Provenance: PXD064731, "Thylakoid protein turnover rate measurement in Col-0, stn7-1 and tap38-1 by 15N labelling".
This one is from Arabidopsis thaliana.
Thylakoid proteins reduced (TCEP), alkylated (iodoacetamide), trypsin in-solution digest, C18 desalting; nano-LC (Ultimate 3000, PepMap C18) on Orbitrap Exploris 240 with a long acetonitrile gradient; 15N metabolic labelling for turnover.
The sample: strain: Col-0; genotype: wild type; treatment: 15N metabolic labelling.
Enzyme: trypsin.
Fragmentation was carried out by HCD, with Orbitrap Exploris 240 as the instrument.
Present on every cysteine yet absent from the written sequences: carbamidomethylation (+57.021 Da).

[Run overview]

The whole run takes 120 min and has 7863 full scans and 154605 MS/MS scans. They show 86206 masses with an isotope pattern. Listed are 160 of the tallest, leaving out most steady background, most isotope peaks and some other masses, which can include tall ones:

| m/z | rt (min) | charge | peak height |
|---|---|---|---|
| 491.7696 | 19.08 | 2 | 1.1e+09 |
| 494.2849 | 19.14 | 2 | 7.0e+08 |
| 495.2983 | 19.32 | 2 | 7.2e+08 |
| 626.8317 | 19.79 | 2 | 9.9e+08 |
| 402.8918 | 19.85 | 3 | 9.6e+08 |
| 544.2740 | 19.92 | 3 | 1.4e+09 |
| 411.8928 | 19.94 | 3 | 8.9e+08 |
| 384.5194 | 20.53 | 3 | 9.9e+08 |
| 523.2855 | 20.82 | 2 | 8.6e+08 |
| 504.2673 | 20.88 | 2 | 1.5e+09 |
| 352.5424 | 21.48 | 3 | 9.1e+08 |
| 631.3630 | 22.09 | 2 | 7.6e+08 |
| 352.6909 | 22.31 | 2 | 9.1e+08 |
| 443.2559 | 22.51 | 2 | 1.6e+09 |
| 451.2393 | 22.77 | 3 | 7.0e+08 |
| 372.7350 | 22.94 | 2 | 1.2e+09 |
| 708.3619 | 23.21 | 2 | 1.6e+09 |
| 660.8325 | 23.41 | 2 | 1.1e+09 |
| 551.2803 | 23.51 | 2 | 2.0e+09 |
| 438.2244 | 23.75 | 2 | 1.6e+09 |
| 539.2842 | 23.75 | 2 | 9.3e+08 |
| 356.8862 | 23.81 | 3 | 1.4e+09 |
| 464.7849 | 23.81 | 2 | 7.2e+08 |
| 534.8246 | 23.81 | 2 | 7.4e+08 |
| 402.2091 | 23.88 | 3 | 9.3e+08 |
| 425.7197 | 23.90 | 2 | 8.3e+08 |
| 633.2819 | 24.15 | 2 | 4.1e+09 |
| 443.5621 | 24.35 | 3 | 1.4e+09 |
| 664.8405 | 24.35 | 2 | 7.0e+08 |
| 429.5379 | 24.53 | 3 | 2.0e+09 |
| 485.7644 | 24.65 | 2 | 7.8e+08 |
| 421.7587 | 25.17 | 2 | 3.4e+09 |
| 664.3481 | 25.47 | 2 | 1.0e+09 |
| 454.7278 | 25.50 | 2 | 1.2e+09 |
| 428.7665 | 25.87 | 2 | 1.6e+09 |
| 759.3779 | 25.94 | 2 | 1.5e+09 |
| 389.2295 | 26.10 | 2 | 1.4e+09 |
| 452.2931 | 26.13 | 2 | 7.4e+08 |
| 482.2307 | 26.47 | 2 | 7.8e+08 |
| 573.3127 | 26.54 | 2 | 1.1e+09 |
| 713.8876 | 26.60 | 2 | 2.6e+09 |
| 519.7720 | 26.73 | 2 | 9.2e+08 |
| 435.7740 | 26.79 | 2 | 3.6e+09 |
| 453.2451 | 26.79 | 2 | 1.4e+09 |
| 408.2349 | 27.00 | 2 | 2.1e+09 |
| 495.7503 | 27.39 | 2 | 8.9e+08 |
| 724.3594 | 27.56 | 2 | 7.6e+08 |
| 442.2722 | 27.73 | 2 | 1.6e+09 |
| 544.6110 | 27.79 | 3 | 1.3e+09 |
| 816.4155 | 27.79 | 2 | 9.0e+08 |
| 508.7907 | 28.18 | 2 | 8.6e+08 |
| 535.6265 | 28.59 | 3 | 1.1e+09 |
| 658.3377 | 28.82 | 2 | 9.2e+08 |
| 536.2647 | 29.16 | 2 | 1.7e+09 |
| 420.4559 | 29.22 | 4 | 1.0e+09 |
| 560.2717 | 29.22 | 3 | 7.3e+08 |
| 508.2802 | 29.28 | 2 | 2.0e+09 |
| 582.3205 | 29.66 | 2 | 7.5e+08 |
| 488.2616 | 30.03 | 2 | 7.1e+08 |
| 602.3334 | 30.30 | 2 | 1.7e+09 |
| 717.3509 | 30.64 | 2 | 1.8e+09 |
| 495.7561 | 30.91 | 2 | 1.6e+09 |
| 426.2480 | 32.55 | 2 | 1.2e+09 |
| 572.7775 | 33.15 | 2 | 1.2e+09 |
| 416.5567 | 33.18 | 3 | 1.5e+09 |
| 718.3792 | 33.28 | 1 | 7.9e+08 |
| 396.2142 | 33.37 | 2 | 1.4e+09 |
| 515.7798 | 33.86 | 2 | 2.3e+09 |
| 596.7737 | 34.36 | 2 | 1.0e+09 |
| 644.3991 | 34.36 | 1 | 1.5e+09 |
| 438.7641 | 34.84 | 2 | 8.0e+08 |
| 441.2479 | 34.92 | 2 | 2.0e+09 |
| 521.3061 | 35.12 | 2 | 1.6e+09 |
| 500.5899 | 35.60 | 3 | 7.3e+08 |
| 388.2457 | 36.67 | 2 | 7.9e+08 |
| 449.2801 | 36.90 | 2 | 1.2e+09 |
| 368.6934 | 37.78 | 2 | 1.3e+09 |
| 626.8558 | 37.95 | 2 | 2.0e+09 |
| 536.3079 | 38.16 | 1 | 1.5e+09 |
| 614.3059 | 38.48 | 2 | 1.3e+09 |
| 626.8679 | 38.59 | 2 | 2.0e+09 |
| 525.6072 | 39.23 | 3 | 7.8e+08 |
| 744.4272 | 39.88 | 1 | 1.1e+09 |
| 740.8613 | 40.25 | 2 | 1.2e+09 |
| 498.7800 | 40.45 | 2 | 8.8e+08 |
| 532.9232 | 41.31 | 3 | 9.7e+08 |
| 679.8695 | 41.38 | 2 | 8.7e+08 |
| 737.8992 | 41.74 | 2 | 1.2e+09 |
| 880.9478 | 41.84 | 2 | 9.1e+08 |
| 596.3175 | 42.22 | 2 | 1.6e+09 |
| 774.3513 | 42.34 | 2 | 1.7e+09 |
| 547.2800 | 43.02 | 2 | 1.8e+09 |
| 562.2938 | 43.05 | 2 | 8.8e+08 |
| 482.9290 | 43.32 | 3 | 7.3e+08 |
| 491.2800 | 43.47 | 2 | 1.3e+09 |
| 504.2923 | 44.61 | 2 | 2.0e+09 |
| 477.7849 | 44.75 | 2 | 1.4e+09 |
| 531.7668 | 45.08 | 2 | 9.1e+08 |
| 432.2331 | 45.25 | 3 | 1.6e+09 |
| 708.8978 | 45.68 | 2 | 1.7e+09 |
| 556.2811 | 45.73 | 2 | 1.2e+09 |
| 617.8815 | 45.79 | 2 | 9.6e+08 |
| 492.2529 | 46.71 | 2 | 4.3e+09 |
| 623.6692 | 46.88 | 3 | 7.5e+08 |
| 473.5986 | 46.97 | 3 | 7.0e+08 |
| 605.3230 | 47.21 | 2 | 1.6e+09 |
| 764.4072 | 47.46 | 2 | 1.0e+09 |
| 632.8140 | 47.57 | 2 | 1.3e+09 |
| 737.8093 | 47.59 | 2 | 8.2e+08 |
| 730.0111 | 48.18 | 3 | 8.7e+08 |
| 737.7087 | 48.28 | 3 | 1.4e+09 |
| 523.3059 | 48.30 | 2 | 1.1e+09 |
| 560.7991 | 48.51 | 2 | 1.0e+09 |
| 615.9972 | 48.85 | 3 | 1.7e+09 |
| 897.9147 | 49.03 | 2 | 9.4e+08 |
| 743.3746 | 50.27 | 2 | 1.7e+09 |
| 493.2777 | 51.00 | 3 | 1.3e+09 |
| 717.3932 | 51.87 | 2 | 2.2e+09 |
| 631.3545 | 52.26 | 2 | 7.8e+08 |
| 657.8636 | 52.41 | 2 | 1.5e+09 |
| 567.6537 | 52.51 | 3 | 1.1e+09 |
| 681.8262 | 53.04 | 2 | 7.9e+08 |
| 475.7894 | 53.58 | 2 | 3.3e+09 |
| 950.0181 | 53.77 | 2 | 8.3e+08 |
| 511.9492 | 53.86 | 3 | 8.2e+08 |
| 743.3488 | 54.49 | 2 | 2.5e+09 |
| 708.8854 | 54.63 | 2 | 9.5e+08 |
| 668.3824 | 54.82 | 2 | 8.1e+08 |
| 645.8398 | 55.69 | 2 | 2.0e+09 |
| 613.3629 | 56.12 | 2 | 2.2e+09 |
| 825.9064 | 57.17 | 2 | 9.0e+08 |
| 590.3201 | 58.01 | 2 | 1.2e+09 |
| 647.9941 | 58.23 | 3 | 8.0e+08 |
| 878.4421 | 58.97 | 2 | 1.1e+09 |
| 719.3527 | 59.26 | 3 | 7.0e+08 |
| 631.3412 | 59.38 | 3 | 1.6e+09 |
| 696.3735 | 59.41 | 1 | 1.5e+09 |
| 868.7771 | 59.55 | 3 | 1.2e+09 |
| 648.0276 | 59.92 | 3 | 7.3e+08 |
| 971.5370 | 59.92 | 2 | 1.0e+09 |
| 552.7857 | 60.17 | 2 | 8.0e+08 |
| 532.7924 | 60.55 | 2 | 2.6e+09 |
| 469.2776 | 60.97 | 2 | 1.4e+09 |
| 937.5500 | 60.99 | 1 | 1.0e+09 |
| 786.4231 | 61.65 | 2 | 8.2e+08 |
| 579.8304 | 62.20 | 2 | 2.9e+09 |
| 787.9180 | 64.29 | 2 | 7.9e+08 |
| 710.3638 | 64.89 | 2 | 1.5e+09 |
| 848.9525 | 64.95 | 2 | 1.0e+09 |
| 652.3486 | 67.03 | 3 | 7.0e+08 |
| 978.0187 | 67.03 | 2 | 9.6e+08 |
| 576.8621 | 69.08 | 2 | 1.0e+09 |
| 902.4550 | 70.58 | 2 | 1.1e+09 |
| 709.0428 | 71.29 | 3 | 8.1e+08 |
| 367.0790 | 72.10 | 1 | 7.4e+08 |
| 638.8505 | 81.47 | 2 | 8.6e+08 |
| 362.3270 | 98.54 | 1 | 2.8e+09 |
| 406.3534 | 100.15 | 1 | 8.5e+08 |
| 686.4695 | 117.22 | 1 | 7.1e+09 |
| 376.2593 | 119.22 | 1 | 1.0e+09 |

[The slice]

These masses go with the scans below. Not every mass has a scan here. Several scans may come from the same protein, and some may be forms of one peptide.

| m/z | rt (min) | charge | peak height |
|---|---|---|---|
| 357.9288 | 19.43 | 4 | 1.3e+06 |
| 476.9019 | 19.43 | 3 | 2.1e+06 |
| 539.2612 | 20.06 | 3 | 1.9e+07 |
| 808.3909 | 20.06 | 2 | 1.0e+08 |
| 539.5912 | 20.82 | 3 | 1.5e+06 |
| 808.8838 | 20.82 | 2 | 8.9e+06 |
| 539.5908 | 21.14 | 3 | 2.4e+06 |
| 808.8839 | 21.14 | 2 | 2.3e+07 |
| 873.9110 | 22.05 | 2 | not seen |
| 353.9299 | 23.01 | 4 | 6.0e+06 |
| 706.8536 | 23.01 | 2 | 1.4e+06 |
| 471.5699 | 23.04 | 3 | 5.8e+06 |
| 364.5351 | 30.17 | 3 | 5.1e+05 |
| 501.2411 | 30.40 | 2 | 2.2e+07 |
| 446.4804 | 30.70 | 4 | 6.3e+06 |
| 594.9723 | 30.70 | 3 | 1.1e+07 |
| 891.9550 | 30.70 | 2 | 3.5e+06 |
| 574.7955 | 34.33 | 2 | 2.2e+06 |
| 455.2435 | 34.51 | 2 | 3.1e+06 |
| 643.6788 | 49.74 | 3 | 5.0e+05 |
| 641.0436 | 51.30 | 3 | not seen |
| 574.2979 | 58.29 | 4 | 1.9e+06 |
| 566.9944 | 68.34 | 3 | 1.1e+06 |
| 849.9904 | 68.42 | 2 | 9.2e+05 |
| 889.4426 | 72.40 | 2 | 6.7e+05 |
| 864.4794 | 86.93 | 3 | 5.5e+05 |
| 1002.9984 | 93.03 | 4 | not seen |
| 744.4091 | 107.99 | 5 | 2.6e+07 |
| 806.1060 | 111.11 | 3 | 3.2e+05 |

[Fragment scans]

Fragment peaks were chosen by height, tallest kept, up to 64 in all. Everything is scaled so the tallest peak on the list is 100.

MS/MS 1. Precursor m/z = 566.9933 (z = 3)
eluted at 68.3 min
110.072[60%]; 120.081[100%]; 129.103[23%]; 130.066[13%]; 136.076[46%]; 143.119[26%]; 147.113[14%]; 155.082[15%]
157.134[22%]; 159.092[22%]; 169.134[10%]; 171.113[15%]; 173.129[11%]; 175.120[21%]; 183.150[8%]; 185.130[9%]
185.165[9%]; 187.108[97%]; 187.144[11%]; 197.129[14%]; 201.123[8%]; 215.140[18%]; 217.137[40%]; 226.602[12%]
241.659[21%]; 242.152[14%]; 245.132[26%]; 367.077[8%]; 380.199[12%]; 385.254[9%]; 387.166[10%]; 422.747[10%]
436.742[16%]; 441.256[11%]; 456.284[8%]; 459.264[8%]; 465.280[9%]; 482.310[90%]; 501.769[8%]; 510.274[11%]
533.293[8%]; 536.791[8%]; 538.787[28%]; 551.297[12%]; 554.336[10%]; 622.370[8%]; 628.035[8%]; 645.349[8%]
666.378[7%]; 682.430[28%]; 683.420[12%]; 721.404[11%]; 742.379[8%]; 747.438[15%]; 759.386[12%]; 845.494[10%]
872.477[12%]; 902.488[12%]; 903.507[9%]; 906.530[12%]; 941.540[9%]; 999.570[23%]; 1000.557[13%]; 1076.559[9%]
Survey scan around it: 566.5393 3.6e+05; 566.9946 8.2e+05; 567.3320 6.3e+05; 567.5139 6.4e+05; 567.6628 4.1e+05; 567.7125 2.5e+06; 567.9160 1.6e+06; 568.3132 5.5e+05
Candidates:
1. MIITLQPGYSIPPLR [high, 99%]
From: Large ribosomal subunit protein uL23cz/uL23cy (rpl23-A, P61845)
Fragment annotation:
136.08: immonium Y
175.12: y(1)+
217.14: a(2)+
241.66: y(4)++
245.13: b(2)+
385.25: y(3)+
441.26: b(4)-H2O+
456.28: internal-ITLQ
459.26: b(4)+
465.28: y(4)-NH3+
482.31: y(4)+
554.34: b(5)-H2O+
682.43: y(6)+
845.49: y(7)+
999.57: y(9)+

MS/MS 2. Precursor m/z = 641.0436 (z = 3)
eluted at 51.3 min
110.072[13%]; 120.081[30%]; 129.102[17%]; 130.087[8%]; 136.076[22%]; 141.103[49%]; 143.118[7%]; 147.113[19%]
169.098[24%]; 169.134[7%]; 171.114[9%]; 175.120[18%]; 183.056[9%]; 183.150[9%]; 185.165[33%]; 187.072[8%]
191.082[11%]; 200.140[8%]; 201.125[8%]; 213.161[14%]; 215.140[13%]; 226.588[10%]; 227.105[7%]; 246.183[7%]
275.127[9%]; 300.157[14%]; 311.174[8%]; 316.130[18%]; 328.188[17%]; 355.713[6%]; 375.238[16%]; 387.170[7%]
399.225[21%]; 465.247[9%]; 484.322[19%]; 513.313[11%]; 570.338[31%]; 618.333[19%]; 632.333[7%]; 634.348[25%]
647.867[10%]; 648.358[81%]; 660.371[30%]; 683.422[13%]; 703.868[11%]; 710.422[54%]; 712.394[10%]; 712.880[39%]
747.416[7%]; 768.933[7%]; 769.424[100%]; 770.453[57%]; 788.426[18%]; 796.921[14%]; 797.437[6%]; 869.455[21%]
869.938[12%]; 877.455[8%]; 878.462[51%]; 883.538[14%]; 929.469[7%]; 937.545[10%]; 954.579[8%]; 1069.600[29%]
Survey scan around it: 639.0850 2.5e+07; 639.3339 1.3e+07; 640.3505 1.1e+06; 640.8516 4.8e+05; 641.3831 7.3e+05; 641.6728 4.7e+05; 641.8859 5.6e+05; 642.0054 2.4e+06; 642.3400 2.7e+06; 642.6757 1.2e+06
Candidates:
1. HHLFVPGPVNIPEPVIR [fairly high, 90%]
From: Serine--glyoxylate aminotransferase (AGT1, Q56YA5)
Fragment annotation:
110.07: immonium H
120.08: immonium F
175.12: y(1)+
275.13: b(2)+
355.71: y(6)++
484.32: y(4)+
634.35: b(5)+
710.42: y(6)+
788.43: b(7)+
937.55: y(8)+

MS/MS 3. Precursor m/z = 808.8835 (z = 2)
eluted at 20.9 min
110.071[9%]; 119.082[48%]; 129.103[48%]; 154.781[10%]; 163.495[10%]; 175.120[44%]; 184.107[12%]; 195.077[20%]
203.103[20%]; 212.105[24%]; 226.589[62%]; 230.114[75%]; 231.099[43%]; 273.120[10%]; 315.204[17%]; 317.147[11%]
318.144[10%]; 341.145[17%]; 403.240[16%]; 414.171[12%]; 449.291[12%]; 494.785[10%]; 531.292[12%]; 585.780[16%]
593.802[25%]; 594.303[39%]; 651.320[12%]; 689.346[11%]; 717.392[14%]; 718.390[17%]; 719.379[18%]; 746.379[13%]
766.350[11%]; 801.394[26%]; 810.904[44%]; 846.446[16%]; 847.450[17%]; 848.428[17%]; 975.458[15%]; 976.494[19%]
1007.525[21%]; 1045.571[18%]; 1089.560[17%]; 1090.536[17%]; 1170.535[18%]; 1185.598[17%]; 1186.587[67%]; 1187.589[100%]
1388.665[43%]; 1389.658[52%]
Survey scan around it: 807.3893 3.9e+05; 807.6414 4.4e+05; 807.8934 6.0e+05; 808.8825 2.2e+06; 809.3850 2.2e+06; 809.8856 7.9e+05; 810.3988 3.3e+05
Candidates:
1. TQSNPNEQ[Deamidated]SVELNR [fairly high, 90%]
From: Photosystem II reaction center protein L (psbL, P60129)
Fragment annotation:
175.12: y(1)+
212.11: b(2)-H2O+
230.11: b(2)+
317.15: b(3)+
341.15: internal-PNE
531.29: y(4)+
717.39: y(6)+
846.45: y(7)+
1186.59: y(10)+

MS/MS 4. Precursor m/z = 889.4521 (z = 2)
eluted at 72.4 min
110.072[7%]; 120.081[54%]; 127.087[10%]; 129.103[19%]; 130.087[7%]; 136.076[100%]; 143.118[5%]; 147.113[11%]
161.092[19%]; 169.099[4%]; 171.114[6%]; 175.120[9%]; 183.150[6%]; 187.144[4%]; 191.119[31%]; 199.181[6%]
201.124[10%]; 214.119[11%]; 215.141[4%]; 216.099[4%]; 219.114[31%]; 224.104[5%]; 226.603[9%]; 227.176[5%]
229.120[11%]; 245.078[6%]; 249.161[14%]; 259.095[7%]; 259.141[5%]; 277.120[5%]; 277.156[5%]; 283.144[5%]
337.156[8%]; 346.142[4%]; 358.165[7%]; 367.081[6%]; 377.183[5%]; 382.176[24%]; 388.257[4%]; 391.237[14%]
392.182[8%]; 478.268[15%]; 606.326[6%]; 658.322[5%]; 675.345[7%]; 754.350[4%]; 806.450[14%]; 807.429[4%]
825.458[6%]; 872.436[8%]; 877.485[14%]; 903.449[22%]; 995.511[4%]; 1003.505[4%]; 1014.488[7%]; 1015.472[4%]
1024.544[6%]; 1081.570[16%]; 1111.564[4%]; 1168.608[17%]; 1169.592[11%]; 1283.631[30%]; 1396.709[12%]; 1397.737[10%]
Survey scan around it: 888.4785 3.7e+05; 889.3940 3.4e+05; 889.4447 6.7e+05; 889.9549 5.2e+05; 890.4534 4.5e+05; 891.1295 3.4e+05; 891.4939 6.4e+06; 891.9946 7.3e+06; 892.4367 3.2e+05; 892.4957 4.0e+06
Candidates:
1. AFYLDSGFASLQSPFK [high, 99%]
From: Probable protein phosphatase 2C 62 (At4g33500, Q93V88)
Fragment annotation:
120.08: immonium F
129.10: y(1)-H2O+
130.09: y(1)-NH3+
136.08: immonium Y
147.11: y(1)+
191.12: a(2)+
201.12: internal-SL
216.10: internal-QS
219.11: b(2)+
229.12: internal-LD
277.16: y(2)-NH3+
382.18: b(3)+
391.24: y(3)+
392.18: internal-YLD
478.27: y(4)+
606.33: y(5)+
754.35: b(7)+
806.45: y(7)+
877.49: y(8)+
1024.54: y(9)+
1081.57: y(10)+
1168.61: y(11)+
1283.63: y(12)+
1396.71: y(13)+

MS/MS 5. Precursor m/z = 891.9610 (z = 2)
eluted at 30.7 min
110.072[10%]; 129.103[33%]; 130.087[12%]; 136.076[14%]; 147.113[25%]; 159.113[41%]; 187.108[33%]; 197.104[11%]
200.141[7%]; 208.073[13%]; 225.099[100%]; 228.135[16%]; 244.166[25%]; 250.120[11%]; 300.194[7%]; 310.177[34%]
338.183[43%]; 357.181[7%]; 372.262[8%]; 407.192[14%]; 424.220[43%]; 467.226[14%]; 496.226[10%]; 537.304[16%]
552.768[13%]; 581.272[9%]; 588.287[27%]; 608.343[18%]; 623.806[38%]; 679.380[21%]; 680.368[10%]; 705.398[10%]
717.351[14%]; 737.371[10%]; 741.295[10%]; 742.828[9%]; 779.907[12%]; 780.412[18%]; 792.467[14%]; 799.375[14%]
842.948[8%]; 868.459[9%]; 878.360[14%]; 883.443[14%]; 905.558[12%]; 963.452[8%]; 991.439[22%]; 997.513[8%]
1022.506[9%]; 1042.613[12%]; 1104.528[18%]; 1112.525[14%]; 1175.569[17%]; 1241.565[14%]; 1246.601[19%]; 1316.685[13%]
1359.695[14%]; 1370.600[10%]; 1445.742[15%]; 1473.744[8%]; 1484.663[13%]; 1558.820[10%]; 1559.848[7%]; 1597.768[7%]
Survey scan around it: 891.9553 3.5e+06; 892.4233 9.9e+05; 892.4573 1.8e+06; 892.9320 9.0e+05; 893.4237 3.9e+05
Candidates:
1. SHLENCHLLAAINYK [high, 99%]
From: Large ribosomal subunit protein uL10c (RPL10, Q9FY50)
Fragment annotation:
110.07: immonium H
129.10: y(1)-H2O+
130.09: y(1)-NH3+
136.08: immonium Y
147.11: y(1)+
197.10: a(2)+
200.14: internal-IN-CO
225.10: b(2)+
228.14: internal-IN
310.18: y(2)+
338.18: b(3)+
357.18: internal-LEN
407.19: y(3)-NH3+
424.22: y(3)+
467.23: b(4)+
496.23: b(8)++
537.30: y(4)+
552.77: b(9)++
581.27: b(5)+
588.29: b(10)++
608.34: y(5)+
623.81: b(11)++
679.38: y(6)+
737.37: b(13)++
741.30: b(6)+
779.91: y(13)++
780.41: y(13)++ isotope
792.47: y(7)+
878.36: b(7)+
883.44: prec-NH3++
905.56: y(8)+
963.45: a(8)+
991.44: b(8)+
1042.61: y(9)+
1104.53: b(9)+
1175.57: b(10)+
1246.60: b(11)+
1316.69: y(11)+
1359.70: b(12)+
1445.74: a(13)+
1473.74: b(13)+
1558.82: y(13)+
Probably mixed in: SVLNEEDEYGFEKPK [z=2] - b(2)+ 187.11, y(2)+ 244.17, b(3)+ 300.19, y(3)+ 372.26, y(6)+ 705.40, y(7)+ 868.46, y(9)+ 1112.53, y(10)+ 1241.57, y(12)+ 1484.66

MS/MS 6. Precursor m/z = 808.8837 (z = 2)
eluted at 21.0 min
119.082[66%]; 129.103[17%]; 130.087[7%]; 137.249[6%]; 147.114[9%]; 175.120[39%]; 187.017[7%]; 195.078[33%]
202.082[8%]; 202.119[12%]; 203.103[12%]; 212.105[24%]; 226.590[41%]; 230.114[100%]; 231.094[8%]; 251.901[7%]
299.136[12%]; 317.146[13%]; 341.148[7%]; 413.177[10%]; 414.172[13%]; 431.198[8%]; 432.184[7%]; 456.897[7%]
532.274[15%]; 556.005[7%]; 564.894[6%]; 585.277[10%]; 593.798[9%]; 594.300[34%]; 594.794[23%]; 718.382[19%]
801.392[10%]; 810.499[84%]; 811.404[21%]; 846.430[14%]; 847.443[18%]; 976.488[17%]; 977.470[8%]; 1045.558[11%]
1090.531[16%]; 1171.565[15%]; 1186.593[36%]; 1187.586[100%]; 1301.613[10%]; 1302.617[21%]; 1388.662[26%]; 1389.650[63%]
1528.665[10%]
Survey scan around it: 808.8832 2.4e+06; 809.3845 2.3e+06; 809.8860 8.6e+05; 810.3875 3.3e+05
The same precursor as scan 3 and at about the same time. A modification may sit on another residue here, which would move the fragments between the two sites. Recurring here: that scan's b(2)+, b(3)+, y(1)+, y(7)+ and y(10)+.
Candidates:
1. TQSNPNEQSVELN[Deamidated]R [high, 98%]
From: Photosystem II reaction center protein L (psbL, P60129)
Fragment annotation:
175.12: y(1)+
202.12: a(2)+
212.11: b(2)-H2O+
230.11: b(2)+
299.14: b(3)-H2O+
317.15: b(3)+
341.15: internal-PNE
413.18: b(4)-H2O+
532.27: y(4)+
585.28: y(10)-NH3++
593.80: y(10)++
718.38: y(6)+
846.43: y(7)+
1186.59: y(10)+

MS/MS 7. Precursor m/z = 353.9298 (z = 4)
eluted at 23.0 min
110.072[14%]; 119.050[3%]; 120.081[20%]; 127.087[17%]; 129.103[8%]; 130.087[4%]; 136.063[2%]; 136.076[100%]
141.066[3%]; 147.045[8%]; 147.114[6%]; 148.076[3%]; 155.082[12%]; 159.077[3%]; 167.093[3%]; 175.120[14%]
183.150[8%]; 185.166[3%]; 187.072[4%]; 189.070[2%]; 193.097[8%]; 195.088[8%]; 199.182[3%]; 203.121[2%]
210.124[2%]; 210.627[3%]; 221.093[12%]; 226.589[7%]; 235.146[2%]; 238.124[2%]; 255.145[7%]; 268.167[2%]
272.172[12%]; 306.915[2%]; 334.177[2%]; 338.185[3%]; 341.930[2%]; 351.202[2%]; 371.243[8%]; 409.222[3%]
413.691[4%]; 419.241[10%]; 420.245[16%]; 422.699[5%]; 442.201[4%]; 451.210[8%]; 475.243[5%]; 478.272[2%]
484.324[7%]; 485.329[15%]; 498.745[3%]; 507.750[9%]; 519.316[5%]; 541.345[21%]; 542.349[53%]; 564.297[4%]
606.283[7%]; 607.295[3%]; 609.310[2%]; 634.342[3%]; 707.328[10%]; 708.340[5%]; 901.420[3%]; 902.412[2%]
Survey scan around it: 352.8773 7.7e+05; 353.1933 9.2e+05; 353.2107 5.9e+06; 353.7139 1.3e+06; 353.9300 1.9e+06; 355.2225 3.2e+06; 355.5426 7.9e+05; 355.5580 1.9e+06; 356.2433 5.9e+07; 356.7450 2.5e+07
Candidates:
1. MGPILGHTMHYR [high, 99%]
From: Large ribosomal subunit protein uL23cz/uL23cy (rpl23-A, P61845)
Fragment annotation:
110.07: immonium H
136.08: immonium Y
175.12: y(1)+
189.07: b(2)+
238.12: y(3)++
268.17: internal-GPI
306.92: y(10)++++
338.19: y(2)+
409.22: internal-LGHT
413.69: y(6)-H2O++
422.70: y(6)++
442.20: y(7)-H2O++
451.21: y(7)++
475.24: y(3)+
498.75: y(8)-H2O++
507.75: y(8)++
564.30: y(9)++
606.28: y(4)+
707.33: y(5)+
901.42: y(7)+

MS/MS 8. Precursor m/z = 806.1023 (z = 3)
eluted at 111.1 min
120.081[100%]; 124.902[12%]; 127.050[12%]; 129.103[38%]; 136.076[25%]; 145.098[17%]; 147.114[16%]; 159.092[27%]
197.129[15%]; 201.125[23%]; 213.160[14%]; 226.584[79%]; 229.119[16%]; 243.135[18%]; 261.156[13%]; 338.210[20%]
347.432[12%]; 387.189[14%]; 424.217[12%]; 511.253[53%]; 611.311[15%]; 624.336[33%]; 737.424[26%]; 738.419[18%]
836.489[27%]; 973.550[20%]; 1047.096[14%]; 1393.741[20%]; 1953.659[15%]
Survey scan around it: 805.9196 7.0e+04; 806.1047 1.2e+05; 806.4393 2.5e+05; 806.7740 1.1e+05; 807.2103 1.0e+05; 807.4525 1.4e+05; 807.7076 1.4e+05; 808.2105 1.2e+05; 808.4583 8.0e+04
Candidates:
1. [Gln->pyro-Glu]-QILGTDLDALSLEEVVLLSYNK [fairly high, 90%]
From: Superoxide dismutase [Fe] 2, chloroplastic (FSD2, Q9LU64)
Fragment annotation:
129.10: y(1)-H2O+
136.08: immonium Y
147.11: y(1)+
197.13: a(2)+
261.16: y(2)+
338.21: b(3)+
387.19: internal-LGTD
424.22: y(3)+
511.25: y(4)+
611.31: b(6)+
624.34: y(5)+
737.42: y(6)+
836.49: y(7)+
1393.74: y(12)+

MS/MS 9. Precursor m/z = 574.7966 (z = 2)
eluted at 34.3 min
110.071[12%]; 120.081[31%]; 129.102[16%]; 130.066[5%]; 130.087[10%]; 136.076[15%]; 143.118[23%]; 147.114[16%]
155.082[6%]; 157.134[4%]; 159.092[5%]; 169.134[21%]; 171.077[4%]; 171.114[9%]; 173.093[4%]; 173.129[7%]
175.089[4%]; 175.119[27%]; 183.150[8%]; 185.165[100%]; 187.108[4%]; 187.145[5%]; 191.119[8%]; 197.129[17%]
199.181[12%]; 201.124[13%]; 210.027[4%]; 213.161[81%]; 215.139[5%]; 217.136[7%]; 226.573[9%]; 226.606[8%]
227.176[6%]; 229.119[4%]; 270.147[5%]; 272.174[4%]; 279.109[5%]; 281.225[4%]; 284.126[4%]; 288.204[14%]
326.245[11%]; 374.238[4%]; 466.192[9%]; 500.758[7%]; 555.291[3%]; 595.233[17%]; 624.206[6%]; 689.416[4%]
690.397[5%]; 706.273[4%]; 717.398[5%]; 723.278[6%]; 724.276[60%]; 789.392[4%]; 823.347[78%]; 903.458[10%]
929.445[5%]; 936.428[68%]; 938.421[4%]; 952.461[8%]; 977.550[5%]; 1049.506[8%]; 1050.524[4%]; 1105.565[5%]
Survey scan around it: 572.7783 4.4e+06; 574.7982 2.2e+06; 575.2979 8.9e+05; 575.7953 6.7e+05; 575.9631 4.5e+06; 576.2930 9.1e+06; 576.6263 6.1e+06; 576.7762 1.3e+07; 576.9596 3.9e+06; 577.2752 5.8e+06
Candidates:
1. VLIVEECMR [high, 99%]
From: Pyruvate dehydrogenase E1 component subunit beta-2, chloroplastic (PDH-E1 BETA, Q9C6Z3) (or a close relative)
Fragment annotation:
175.12: y(1)+
185.17: a(2)+
199.18: internal-LI-CO
201.12: internal-VE-CO
213.16: b(2)+
227.18: internal-LI
229.12: internal-VE
326.25: b(3)+
466.19: y(3)+
595.23: y(4)+
706.27: y(5)-H2O+
724.28: y(5)+
823.35: y(6)+
936.43: y(7)+
1049.51: y(8)+

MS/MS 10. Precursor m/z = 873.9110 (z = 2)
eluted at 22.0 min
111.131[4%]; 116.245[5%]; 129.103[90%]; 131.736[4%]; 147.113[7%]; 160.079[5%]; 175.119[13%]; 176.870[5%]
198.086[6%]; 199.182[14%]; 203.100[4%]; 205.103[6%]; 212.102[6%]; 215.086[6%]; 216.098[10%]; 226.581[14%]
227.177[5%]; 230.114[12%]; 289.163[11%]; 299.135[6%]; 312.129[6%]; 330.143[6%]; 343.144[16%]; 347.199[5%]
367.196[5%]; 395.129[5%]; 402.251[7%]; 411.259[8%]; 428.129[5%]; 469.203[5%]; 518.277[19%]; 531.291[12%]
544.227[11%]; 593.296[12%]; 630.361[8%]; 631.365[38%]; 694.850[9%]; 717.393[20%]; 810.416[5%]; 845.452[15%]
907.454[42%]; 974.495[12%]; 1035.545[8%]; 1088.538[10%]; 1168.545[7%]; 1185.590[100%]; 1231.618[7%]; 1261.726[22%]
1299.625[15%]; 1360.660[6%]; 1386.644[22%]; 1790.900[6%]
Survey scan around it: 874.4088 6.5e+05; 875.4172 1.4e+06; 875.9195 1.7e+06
Compared with scan 3, the neutral mass is about 130.05 Da heavier. Recurring here: that scan's y(1)+, y(4)+ and y(6)+.
Candidates:
1. MTQSNPNEQSVELNR [high, 99%]
From: Photosystem II reaction center protein L (psbL, P60129)
Fragment annotation:
175.12: y(1)+
198.09: internal-QS-H2O
205.10: a(2)+
212.10: internal-NP
215.09: b(2)-H2O+
216.10: internal-QS
230.11: internal-TQ
289.16: y(2)+
299.14: internal-SNP
312.13: internal-QSN-H2O
330.14: internal-QSN
343.14: b(3)-H2O+
402.25: y(3)+
469.20: internal-PNEQ
531.29: y(4)+
593.30: y(10)++
630.36: y(5)+
717.39: y(6)+
845.45: y(7)+
974.50: y(8)+
1088.54: y(9)+
1185.59: y(10)+
1299.63: y(11)+

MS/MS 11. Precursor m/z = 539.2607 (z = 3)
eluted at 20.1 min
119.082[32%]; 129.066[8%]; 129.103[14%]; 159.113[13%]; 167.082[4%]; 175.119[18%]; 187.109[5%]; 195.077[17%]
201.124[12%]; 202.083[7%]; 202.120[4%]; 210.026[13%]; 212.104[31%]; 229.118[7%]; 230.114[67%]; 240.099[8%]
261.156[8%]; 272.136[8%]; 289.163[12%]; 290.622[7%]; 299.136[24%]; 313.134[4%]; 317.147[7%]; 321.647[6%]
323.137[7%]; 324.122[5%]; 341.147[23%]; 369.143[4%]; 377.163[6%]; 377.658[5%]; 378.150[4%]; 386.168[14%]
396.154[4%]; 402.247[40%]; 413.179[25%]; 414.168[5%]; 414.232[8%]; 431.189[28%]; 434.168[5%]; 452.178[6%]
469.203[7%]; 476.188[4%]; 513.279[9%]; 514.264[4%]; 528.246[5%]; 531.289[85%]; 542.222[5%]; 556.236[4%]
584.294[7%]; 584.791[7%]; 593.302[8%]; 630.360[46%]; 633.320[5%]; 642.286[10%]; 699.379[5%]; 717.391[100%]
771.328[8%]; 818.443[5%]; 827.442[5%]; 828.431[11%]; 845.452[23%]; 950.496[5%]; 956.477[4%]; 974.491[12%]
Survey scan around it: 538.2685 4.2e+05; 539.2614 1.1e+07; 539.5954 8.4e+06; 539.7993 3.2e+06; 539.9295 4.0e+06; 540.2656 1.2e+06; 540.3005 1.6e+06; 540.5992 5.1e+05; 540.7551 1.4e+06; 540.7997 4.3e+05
Relative to scan 3, the neutral mass is about 0.99 Da lighter. The peaks in common include that scan's b(2)+, b(3)+, y(1)+, y(4)+ and y(6)+. Moved by the same mass: scan 3's y(7)+ to 845.45.
Candidates:
1. TQSNPNEQSVELNR [high, 99%]
From: Photosystem II reaction center protein L (psbL, P60129)
Fragment annotation:
159.11: internal-SV-CO
175.12: y(1)+
187.11: internal-SV
201.12: internal-VE-CO
202.08: internal-SN
202.12: a(2)+
212.10: b(2)-H2O+
229.12: internal-VE
230.11: b(2)+
272.14: y(2)-NH3+
289.16: y(2)+
299.14: b(3)-H2O+
317.15: b(3)+
323.14: internal-PNE-H2O
341.15: internal-PNE
402.25: y(3)+
413.18: b(4)-H2O+
414.17: b(4)-NH3+
431.19: b(4)+
469.20: internal-PNEQ
513.28: y(4)-H2O+
514.26: y(4)-NH3+
528.25: b(5)+
531.29: y(4)+
556.24: internal-PNEQS
584.29: y(10)-H2O++
584.79: y(10)-NH3++
593.30: y(10)++
630.36: y(5)+
642.29: b(6)+
699.38: y(6)-H2O+
717.39: y(6)+
771.33: b(7)+
827.44: y(7)-H2O+
828.43: y(7)-NH3+
845.45: y(7)+
956.48: y(8)-H2O+
974.49: y(8)+

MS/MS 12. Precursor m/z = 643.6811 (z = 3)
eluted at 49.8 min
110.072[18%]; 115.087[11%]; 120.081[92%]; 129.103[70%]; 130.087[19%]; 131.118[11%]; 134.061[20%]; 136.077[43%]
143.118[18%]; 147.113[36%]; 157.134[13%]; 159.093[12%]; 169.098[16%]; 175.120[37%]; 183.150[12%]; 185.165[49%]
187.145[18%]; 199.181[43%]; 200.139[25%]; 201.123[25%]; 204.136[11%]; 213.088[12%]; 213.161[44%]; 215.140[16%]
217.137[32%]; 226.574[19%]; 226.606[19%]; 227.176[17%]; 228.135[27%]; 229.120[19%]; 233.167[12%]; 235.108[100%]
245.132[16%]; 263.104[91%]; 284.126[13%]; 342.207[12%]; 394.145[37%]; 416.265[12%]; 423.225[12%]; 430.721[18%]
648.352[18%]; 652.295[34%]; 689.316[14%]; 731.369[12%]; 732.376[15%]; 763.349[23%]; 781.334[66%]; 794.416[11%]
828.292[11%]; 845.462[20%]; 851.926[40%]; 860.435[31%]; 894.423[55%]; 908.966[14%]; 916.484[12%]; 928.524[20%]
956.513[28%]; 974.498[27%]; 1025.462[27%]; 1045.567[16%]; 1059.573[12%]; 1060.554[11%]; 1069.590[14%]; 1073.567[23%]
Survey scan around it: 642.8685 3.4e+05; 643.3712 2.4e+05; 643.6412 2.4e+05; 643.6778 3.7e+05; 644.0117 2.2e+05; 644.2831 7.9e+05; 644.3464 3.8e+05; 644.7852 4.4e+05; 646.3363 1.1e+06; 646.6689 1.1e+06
Candidates:
1. LLDVTREELPDTMAAVR [fairly high, 90%]
From: Transmembrane protein (At5g09995, F4KFF0)
Fragment annotation:
175.12: y(1)+
199.18: a(2)+
227.18: b(2)+
342.21: b(3)+
416.27: y(4)+
430.72: y(8)++
648.35: y(6)+
794.42: y(14)++
851.93: y(15)++
860.44: y(8)+
956.51: b(8)+
1069.59: b(9)+

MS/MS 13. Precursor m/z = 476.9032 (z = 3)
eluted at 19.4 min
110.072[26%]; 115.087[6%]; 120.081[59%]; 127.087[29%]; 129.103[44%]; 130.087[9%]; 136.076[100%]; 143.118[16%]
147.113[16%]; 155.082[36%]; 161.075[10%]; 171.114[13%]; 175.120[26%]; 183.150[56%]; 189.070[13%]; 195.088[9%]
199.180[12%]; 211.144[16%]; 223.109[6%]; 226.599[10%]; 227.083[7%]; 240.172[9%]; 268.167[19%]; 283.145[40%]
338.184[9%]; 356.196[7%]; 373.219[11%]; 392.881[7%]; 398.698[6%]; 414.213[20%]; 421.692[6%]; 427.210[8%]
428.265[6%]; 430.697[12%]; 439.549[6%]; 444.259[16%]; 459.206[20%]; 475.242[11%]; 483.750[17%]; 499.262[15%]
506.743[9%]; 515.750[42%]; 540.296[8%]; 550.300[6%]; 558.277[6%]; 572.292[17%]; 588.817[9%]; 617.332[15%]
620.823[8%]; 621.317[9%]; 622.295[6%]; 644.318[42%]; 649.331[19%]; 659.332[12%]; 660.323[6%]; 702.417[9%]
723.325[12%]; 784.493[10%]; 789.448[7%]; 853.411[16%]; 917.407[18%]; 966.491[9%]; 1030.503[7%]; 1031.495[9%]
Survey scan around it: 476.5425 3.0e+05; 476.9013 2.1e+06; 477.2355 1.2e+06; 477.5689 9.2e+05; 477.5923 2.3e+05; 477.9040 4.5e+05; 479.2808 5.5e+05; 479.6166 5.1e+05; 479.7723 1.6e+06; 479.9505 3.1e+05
Compared with scan 7, this peptide measures about 16.00 Da heavier. Shared peaks include scan 7's b(2)+, y(1)+, y(2)+ and y(3)+. Shifted by that mass, divided by the ion's charge: that scan's y(5)+ to 723.33, y(6)++ to 430.70, y(7)+ to 917.41, y(7)++ to 459.21, y(8)++ to 515.75.
Candidates:
1. MGPILGHTM[Oxidation]HYR [high, 99%]
From: Large ribosomal subunit protein uL23cz/uL23cy (rpl23-A, P61845)
Fragment annotation:
110.07: immonium H
136.08: immonium Y
161.08: a(2)+
175.12: y(1)+
189.07: b(2)+
268.17: internal-GPI
338.18: y(2)+
398.70: y(6)-CH4SO++
414.21: y(10)+++
421.69: y(6)-H2O++
427.21: y(7)-CH4SO++
430.70: y(6)++
459.21: y(7)++
475.24: y(3)+
483.75: y(8)-CH4SO++
506.74: y(8)-H2O++
515.75: y(8)++
540.30: y(9)-CH4SO++
558.28: y(4)-CH4SO+
572.29: y(9)++
588.82: y(10)-CH4SO++
617.33: y(11)-CH4SO++
620.82: y(10)++
649.33: y(11)++
659.33: y(5)-CH4SO+
723.33: y(5)+
853.41: y(7)-CH4SO+
917.41: y(7)+
966.49: y(8)-CH4SO+
1030.50: y(8)+

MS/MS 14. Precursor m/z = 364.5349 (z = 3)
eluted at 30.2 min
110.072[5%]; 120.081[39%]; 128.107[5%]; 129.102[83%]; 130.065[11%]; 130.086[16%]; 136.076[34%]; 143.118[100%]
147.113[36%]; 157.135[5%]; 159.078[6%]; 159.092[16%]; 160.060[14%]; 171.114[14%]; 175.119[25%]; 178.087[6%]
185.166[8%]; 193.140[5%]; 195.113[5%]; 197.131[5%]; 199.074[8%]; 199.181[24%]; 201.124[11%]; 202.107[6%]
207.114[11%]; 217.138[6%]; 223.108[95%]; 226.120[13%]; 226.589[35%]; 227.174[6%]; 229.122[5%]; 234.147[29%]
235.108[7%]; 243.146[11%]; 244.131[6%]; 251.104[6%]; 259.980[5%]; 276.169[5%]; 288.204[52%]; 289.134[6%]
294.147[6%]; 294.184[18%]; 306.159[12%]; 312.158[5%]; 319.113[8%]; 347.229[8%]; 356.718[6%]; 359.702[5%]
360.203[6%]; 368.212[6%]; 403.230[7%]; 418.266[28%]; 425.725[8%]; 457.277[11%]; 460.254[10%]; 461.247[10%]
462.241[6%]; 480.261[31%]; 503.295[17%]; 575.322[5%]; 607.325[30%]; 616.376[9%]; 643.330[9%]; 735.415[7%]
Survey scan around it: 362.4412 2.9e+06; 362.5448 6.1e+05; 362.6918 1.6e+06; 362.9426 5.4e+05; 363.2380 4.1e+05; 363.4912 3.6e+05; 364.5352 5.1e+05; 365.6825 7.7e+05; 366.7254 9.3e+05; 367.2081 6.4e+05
Candidates:
1. GLADKFGDLR [high, 99%]
From: Pyruvate dehydrogenase E1 component subunit beta-2, chloroplastic (PDH-E1 BETA, Q9C6Z3) (or a close relative)
Fragment annotation:
120.08: immonium F
143.12: a(2)+
171.11: b(2)+
175.12: y(1)+
288.20: y(2)+
359.70: y(6)-NH3++
368.21: y(6)++
403.23: y(3)+
425.73: y(7)++
460.25: y(4)+
461.25: y(8)++
607.33: y(5)+
735.42: y(6)+

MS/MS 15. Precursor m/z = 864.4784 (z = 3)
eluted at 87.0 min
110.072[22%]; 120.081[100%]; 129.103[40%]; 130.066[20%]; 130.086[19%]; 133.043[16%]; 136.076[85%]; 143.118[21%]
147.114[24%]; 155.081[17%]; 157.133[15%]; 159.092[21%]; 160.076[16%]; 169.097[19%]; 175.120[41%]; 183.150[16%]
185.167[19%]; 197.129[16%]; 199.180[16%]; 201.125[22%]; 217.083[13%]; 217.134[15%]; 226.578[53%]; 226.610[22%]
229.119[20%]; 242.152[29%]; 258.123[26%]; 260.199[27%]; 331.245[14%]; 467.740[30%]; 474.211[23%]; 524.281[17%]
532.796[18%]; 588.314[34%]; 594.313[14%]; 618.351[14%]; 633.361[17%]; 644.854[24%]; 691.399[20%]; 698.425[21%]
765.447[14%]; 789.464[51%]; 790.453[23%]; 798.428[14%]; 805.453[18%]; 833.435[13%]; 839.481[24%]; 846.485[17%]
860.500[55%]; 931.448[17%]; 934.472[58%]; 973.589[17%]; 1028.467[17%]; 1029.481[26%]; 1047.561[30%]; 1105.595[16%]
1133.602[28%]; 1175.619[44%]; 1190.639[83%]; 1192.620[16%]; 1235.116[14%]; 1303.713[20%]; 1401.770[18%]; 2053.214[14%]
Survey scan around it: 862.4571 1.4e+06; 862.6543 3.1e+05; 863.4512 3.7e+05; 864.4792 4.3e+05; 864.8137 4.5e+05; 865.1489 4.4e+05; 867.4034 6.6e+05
Candidates:
1. IGHLGNVNELQLLGCLAGVEMILK [high, 99%]
From: Serine--glyoxylate aminotransferase (AGT1, Q56YA5)
Fragment annotation:
110.07: immonium H
129.10: y(1)-H2O+
130.09: y(1)-NH3+
133.04: immonium C(cam)
143.12: a(2)+
147.11: y(1)+
242.15: internal-LAG
260.20: y(2)+
467.74: b(9)++
524.28: b(10)++
588.31: b(11)++
633.36: y(5)+
644.85: b(12)++
691.40: b(7)+
789.46: y(7)+
860.50: y(8)+
934.47: b(9)+
973.59: y(9)+
1047.56: b(10)+
1133.60: y(10)+
1175.62: b(11)+
1190.64: y(11)+
1303.71: y(12)+
1401.77: b(13)+

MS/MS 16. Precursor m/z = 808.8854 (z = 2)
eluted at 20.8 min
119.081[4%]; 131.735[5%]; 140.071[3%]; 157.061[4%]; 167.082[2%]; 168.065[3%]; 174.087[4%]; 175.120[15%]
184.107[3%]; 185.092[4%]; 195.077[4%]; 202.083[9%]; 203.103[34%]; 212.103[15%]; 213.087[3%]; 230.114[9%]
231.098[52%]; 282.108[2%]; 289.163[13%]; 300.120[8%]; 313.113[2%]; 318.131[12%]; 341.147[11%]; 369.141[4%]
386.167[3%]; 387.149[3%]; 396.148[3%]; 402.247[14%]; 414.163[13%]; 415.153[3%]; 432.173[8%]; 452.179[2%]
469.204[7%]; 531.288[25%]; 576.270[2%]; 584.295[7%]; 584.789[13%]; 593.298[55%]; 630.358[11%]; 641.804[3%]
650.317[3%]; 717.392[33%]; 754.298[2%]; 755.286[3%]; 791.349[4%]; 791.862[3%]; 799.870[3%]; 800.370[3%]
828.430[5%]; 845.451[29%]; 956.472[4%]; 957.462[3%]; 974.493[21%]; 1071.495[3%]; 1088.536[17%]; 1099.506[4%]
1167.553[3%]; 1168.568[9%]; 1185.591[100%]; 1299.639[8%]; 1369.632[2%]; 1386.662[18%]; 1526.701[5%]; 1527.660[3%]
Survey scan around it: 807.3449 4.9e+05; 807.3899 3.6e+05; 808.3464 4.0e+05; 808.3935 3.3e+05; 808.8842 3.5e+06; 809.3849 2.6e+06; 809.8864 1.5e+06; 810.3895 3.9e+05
Same precursor as scan 3 and at about the same time. A modification may sit on another residue here, which would move the fragments between the two sites. The peaks in common include that scan's y(1)+, y(4)+ and y(6)+.
Candidates:
1. TQ[Deamidated]SNPNEQSVELNR [high, 98%]
From: Photosystem II reaction center protein L (psbL, P60129)
Fragment annotation:
174.09: internal-SN-CO
175.12: y(1)+
184.11: internal-NP-CO
202.08: internal-SN
203.10: a(2)+
212.10: internal-NP
213.09: b(2)-H2O+
231.10: b(2)+
289.16: y(2)+
300.12: b(3)-H2O+
318.13: b(3)+
341.15: internal-PNE
402.25: y(3)+
414.16: b(4)-H2O+
432.17: b(4)+
469.20: internal-PNEQ
531.29: y(4)+
584.30: y(10)-H2O++
584.79: y(10)-NH3++
593.30: y(10)++
630.36: y(5)+
641.80: y(11)-NH3++
650.32: y(11)++
717.39: y(6)+
754.30: b(7)-H2O+
755.29: b(7)-NH3+
799.87: prec-H2O++
800.37: prec-NH3++
828.43: y(7)-NH3+
845.45: y(7)+
957.46: y(8)-NH3+
974.49: y(8)+
1088.54: y(9)+
1168.57: y(10)-NH3+
1185.59: y(10)+
1299.64: y(11)+
1369.63: y(12)-NH3+
1386.66: y(12)+

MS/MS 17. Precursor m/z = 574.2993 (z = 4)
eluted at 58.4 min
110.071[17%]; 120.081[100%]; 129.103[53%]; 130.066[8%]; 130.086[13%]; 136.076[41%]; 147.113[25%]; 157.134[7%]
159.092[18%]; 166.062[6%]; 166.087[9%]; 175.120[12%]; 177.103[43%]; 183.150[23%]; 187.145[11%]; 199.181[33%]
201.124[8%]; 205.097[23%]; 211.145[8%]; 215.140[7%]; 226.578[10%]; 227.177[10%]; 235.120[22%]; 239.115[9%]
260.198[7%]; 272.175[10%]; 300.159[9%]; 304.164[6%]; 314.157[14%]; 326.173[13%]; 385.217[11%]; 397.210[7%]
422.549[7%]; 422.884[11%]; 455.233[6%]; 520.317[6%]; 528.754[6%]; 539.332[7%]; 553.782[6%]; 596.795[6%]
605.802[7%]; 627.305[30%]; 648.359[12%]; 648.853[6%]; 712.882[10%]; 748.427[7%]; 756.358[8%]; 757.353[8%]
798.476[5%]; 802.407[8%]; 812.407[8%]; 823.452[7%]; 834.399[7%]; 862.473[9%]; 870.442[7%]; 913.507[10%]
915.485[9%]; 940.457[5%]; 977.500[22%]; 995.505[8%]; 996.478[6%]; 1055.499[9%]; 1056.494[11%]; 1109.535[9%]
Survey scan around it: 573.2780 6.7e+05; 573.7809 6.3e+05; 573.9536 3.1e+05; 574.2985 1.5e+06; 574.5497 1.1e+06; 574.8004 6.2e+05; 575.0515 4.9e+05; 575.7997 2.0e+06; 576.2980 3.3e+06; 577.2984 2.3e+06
Candidates:
1. GFELKPPPYPLDALEPHMSR [fairly high, 90%]
From: Superoxide dismutase [Fe] 2, chloroplastic (FSD2, Q9LU64)
Fragment annotation:
110.07: immonium H
120.08: immonium F
136.08: immonium Y
175.12: y(1)+
177.10: a(2)+
205.10: b(2)+
300.16: internal-LDA
314.16: y(5)++
326.17: internal-PLD
385.22: b(7)++
397.21: internal-PLDA
422.55: y(11)+++
422.88: y(11)+++ isotope
455.23: internal-PPPY
627.31: y(5)+
1055.50: y(9)+
1056.49: y(9)+ isotope

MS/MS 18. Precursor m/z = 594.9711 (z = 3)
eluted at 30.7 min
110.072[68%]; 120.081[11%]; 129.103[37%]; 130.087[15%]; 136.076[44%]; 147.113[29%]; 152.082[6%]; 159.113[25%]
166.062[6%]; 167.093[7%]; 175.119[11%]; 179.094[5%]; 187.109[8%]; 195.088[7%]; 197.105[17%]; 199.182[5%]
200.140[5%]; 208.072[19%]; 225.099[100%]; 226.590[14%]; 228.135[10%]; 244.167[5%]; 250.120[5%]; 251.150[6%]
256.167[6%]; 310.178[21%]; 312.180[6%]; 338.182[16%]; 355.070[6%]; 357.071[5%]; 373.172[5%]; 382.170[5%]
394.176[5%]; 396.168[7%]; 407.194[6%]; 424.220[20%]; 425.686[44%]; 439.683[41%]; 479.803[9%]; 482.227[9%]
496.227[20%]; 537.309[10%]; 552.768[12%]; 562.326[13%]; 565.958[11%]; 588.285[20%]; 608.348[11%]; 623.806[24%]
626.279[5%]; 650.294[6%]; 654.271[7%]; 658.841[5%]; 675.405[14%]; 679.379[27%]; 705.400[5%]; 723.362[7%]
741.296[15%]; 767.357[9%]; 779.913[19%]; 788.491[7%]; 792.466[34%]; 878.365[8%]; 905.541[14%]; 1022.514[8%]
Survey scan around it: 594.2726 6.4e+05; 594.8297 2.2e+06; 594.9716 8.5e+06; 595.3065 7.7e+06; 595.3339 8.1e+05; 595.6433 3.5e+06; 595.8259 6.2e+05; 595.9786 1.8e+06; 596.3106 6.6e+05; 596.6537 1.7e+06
The same neutral mass as scan 5, in a different charge state and at about the same time. Recurring here: scan 5's y(2)+, y(3)+, y(4)+, y(5)+, y(6)+, y(7)+, y(8)+ and y(13)++.
Candidates:
1. SHLENCHLLAAINYK [high, 99%]
From: Large ribosomal subunit protein uL10c (RPL10, Q9FY50)
Fragment annotation:
110.07: immonium H
129.10: y(1)-H2O+
130.09: y(1)-NH3+
136.08: immonium Y
147.11: y(1)+
197.11: a(2)+
200.14: internal-IN-CO
225.10: b(2)+
228.14: internal-IN
251.15: internal-HL
256.17: internal-LAA
310.18: y(2)+
338.18: b(3)+
407.19: y(3)-NH3+
424.22: y(3)+
439.68: b(7)++
496.23: b(8)++
537.31: y(4)+
552.77: b(9)++
565.96: y(14)+++
588.29: b(10)++
608.35: y(5)+
623.81: b(11)++
658.84: y(11)++
679.38: y(6)+
723.36: y(12)++
741.30: b(6)+
779.91: y(13)++
792.47: y(7)+
878.37: b(7)+
905.54: y(8)+

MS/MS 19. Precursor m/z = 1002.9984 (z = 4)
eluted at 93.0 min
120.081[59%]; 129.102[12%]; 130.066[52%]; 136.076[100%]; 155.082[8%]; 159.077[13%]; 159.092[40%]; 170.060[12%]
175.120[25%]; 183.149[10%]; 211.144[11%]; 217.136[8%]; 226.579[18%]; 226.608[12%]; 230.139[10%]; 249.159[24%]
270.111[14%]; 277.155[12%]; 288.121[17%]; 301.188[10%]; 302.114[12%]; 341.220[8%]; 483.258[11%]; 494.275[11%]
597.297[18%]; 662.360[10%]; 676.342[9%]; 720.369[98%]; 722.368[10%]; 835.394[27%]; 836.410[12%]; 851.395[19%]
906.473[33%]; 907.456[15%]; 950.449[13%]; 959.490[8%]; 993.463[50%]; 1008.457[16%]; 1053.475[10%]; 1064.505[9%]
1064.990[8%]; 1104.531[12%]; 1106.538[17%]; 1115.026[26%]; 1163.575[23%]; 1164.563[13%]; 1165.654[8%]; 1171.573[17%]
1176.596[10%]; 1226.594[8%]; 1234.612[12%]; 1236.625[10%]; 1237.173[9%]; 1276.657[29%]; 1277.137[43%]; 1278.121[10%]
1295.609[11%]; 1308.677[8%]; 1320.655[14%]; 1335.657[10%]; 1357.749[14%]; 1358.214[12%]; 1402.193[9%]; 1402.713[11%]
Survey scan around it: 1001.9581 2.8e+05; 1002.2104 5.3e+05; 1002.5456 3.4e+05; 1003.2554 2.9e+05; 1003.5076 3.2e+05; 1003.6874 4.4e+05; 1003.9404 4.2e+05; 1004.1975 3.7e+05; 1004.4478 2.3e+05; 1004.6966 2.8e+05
Candidates:
1. TPNAVNPLVWDYSPLLTIDTWEHAYYLDFENRR [fairly high, 90%]
From: Superoxide dismutase [Fe] 2, chloroplastic (FSD2, Q9LU64)
Fragment annotation:
120.08: immonium F
136.08: immonium Y
159.09: immonium W
175.12: y(1)+
483.26: b(5)+
597.30: b(6)+
676.34: b(7)-H2O+
836.41: y(6)+
950.45: y(14)++
1064.51: y(16)++
1106.54: y(17)-NH3++
1115.03: y(17)++
1171.57: y(18)++
1276.66: y(20)++

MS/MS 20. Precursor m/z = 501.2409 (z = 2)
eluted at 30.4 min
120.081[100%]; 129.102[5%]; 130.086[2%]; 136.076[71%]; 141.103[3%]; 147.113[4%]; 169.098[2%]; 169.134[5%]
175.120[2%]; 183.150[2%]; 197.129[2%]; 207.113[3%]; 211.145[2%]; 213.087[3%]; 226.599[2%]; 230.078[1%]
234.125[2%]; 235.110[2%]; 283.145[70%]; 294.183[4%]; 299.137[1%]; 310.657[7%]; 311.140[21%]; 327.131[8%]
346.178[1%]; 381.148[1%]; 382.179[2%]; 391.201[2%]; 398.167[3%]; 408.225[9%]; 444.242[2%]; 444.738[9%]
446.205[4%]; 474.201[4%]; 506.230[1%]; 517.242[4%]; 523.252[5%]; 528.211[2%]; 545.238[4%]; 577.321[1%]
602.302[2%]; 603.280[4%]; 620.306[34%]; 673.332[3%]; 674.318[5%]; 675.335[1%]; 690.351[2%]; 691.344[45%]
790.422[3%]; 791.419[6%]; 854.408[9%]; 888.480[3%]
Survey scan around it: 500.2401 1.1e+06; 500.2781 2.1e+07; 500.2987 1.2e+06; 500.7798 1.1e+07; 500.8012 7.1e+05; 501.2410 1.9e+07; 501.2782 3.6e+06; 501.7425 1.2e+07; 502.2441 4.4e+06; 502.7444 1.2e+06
Candidates:
1. FYAPDNFK [high, 99%]
From: Large ribosomal subunit protein uL10c (RPL10, Q9FY50)
Fragment annotation:
120.08: immonium F
129.10: y(1)-H2O+
130.09: y(1)-NH3+
136.08: immonium Y
141.10: internal-AP-CO
147.11: y(1)+
169.10: internal-AP
207.11: internal-YA-CO
213.09: internal-PD
230.08: internal-DN
235.11: internal-YA
283.15: a(2)+
294.18: y(2)+
310.66: y(5)++
311.14: b(2)+
327.13: internal-PDN
346.18: y(6)++
382.18: b(3)+
391.20: y(3)-NH3+
398.17: internal-APDN
408.23: y(3)+
474.20: internal-PDNF
506.23: y(4)-NH3+
523.25: y(4)+
603.28: y(5)-NH3+
620.31: y(5)+
673.33: y(6)-H2O+
674.32: y(6)-NH3+
691.34: y(6)+
854.41: y(7)+

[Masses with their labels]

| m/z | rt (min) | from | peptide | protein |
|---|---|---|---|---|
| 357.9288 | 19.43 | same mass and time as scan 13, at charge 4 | MGPILGHTM[Oxidation]HYR | rpl23-A |
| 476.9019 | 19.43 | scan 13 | MGPILGHTM[Oxidation]HYR | rpl23-A |
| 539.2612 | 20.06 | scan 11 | TQSNPNEQSVELNR | psbL |
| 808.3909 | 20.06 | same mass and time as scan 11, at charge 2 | TQSNPNEQSVELNR | psbL |
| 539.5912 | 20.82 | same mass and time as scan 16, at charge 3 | TQ[Deamidated]SNPNEQSVELNR | psbL |
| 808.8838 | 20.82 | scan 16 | TQ[Deamidated]SNPNEQSVELNR | psbL |
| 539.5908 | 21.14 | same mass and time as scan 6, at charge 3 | TQSNPNEQSVELN[Deamidated]R | psbL |
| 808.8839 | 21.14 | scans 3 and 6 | TQSNPNEQSVELN[Deamidated]R | psbL |
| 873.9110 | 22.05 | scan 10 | MTQSNPNEQSVELNR | psbL |
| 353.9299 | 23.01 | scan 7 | MGPILGHTMHYR | rpl23-A |
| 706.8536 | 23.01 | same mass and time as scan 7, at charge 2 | MGPILGHTMHYR | rpl23-A |
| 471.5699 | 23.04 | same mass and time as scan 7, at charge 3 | MGPILGHTMHYR | rpl23-A |
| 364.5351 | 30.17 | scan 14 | GLADKFGDLR | PDH-E1 BETA (or a close relative) |
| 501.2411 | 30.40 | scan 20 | FYAPDNFK | RPL10 |
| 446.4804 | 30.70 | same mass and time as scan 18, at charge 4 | SHLENCHLLAAINYK | RPL10 |
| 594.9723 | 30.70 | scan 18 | SHLENCHLLAAINYK | RPL10 |
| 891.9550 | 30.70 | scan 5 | SHLENCHLLAAINYK | RPL10 |
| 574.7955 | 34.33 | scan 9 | VLIVEECMR | PDH-E1 BETA (or a close relative) |
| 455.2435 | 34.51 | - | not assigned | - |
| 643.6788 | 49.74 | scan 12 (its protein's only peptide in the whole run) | LLDVTREELPDTMAAVR | Transmembrane protein (F4KFF0) (rests on one peptide) |
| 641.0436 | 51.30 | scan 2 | HHLFVPGPVNIPEPVIR | AGT1 |
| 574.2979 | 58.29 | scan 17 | GFELKPPPYPLDALEPHMSR | FSD2 |
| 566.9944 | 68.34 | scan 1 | MIITLQPGYSIPPLR | rpl23-A |
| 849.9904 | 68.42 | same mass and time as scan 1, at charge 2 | MIITLQPGYSIPPLR | rpl23-A |
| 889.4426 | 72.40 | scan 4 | AFYLDSGFASLQSPFK | At4g33500 |
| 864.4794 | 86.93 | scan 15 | IGHLGNVNELQLLGCLAGVEMILK | AGT1 |
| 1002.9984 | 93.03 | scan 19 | TPNAVNPLVWDYSPLLTIDTWEHAYYLDFENRR | FSD2 |
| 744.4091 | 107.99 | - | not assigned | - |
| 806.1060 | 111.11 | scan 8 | [Gln->pyro-Glu]-QILGTDLDALSLEEVVLLSYNK | FSD2 |

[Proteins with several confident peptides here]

- Scans 1, 7 and 13: 2 peptides of Large ribosomal subunit protein uL23cz/uL23cy (rpl23-A, P61845). These scans cover residues 62-73 and 75-89 of its 93 residues.
- Scans 2 and 15: 2 peptides of Serine--glyoxylate aminotransferase (AGT1, Q56YA5). These scans cover residues 10-26 and 348-371 of its 401 residues.
- Scans 3, 6, 10, 11 and 16: 2 peptides of Photosystem II reaction center protein L (psbL, P60129). These scans cover residues 1-15 of its 38 residues.
- Scans 5, 18 and 20: 2 peptides of Large ribosomal subunit protein uL10c (RPL10, Q9FY50). These scans cover residues 57-71 and 159-166 of its 220 residues.
- Scans 8, 17 and 19: 3 peptides of Superoxide dismutase [Fe] 2, chloroplastic (FSD2, Q9LU64). These scans cover residues 52-71, 92-113 and 210-242 of its 305 residues.
- Scans 9 and 14: 2 peptides of Pyruvate dehydrogenase E1 component subunit beta-2, chloroplastic (PDH-E1 BETA, Q9C6Z3). These scans cover residues 125-134 and 338-346 of its 406 residues. Each could also come from a close relative.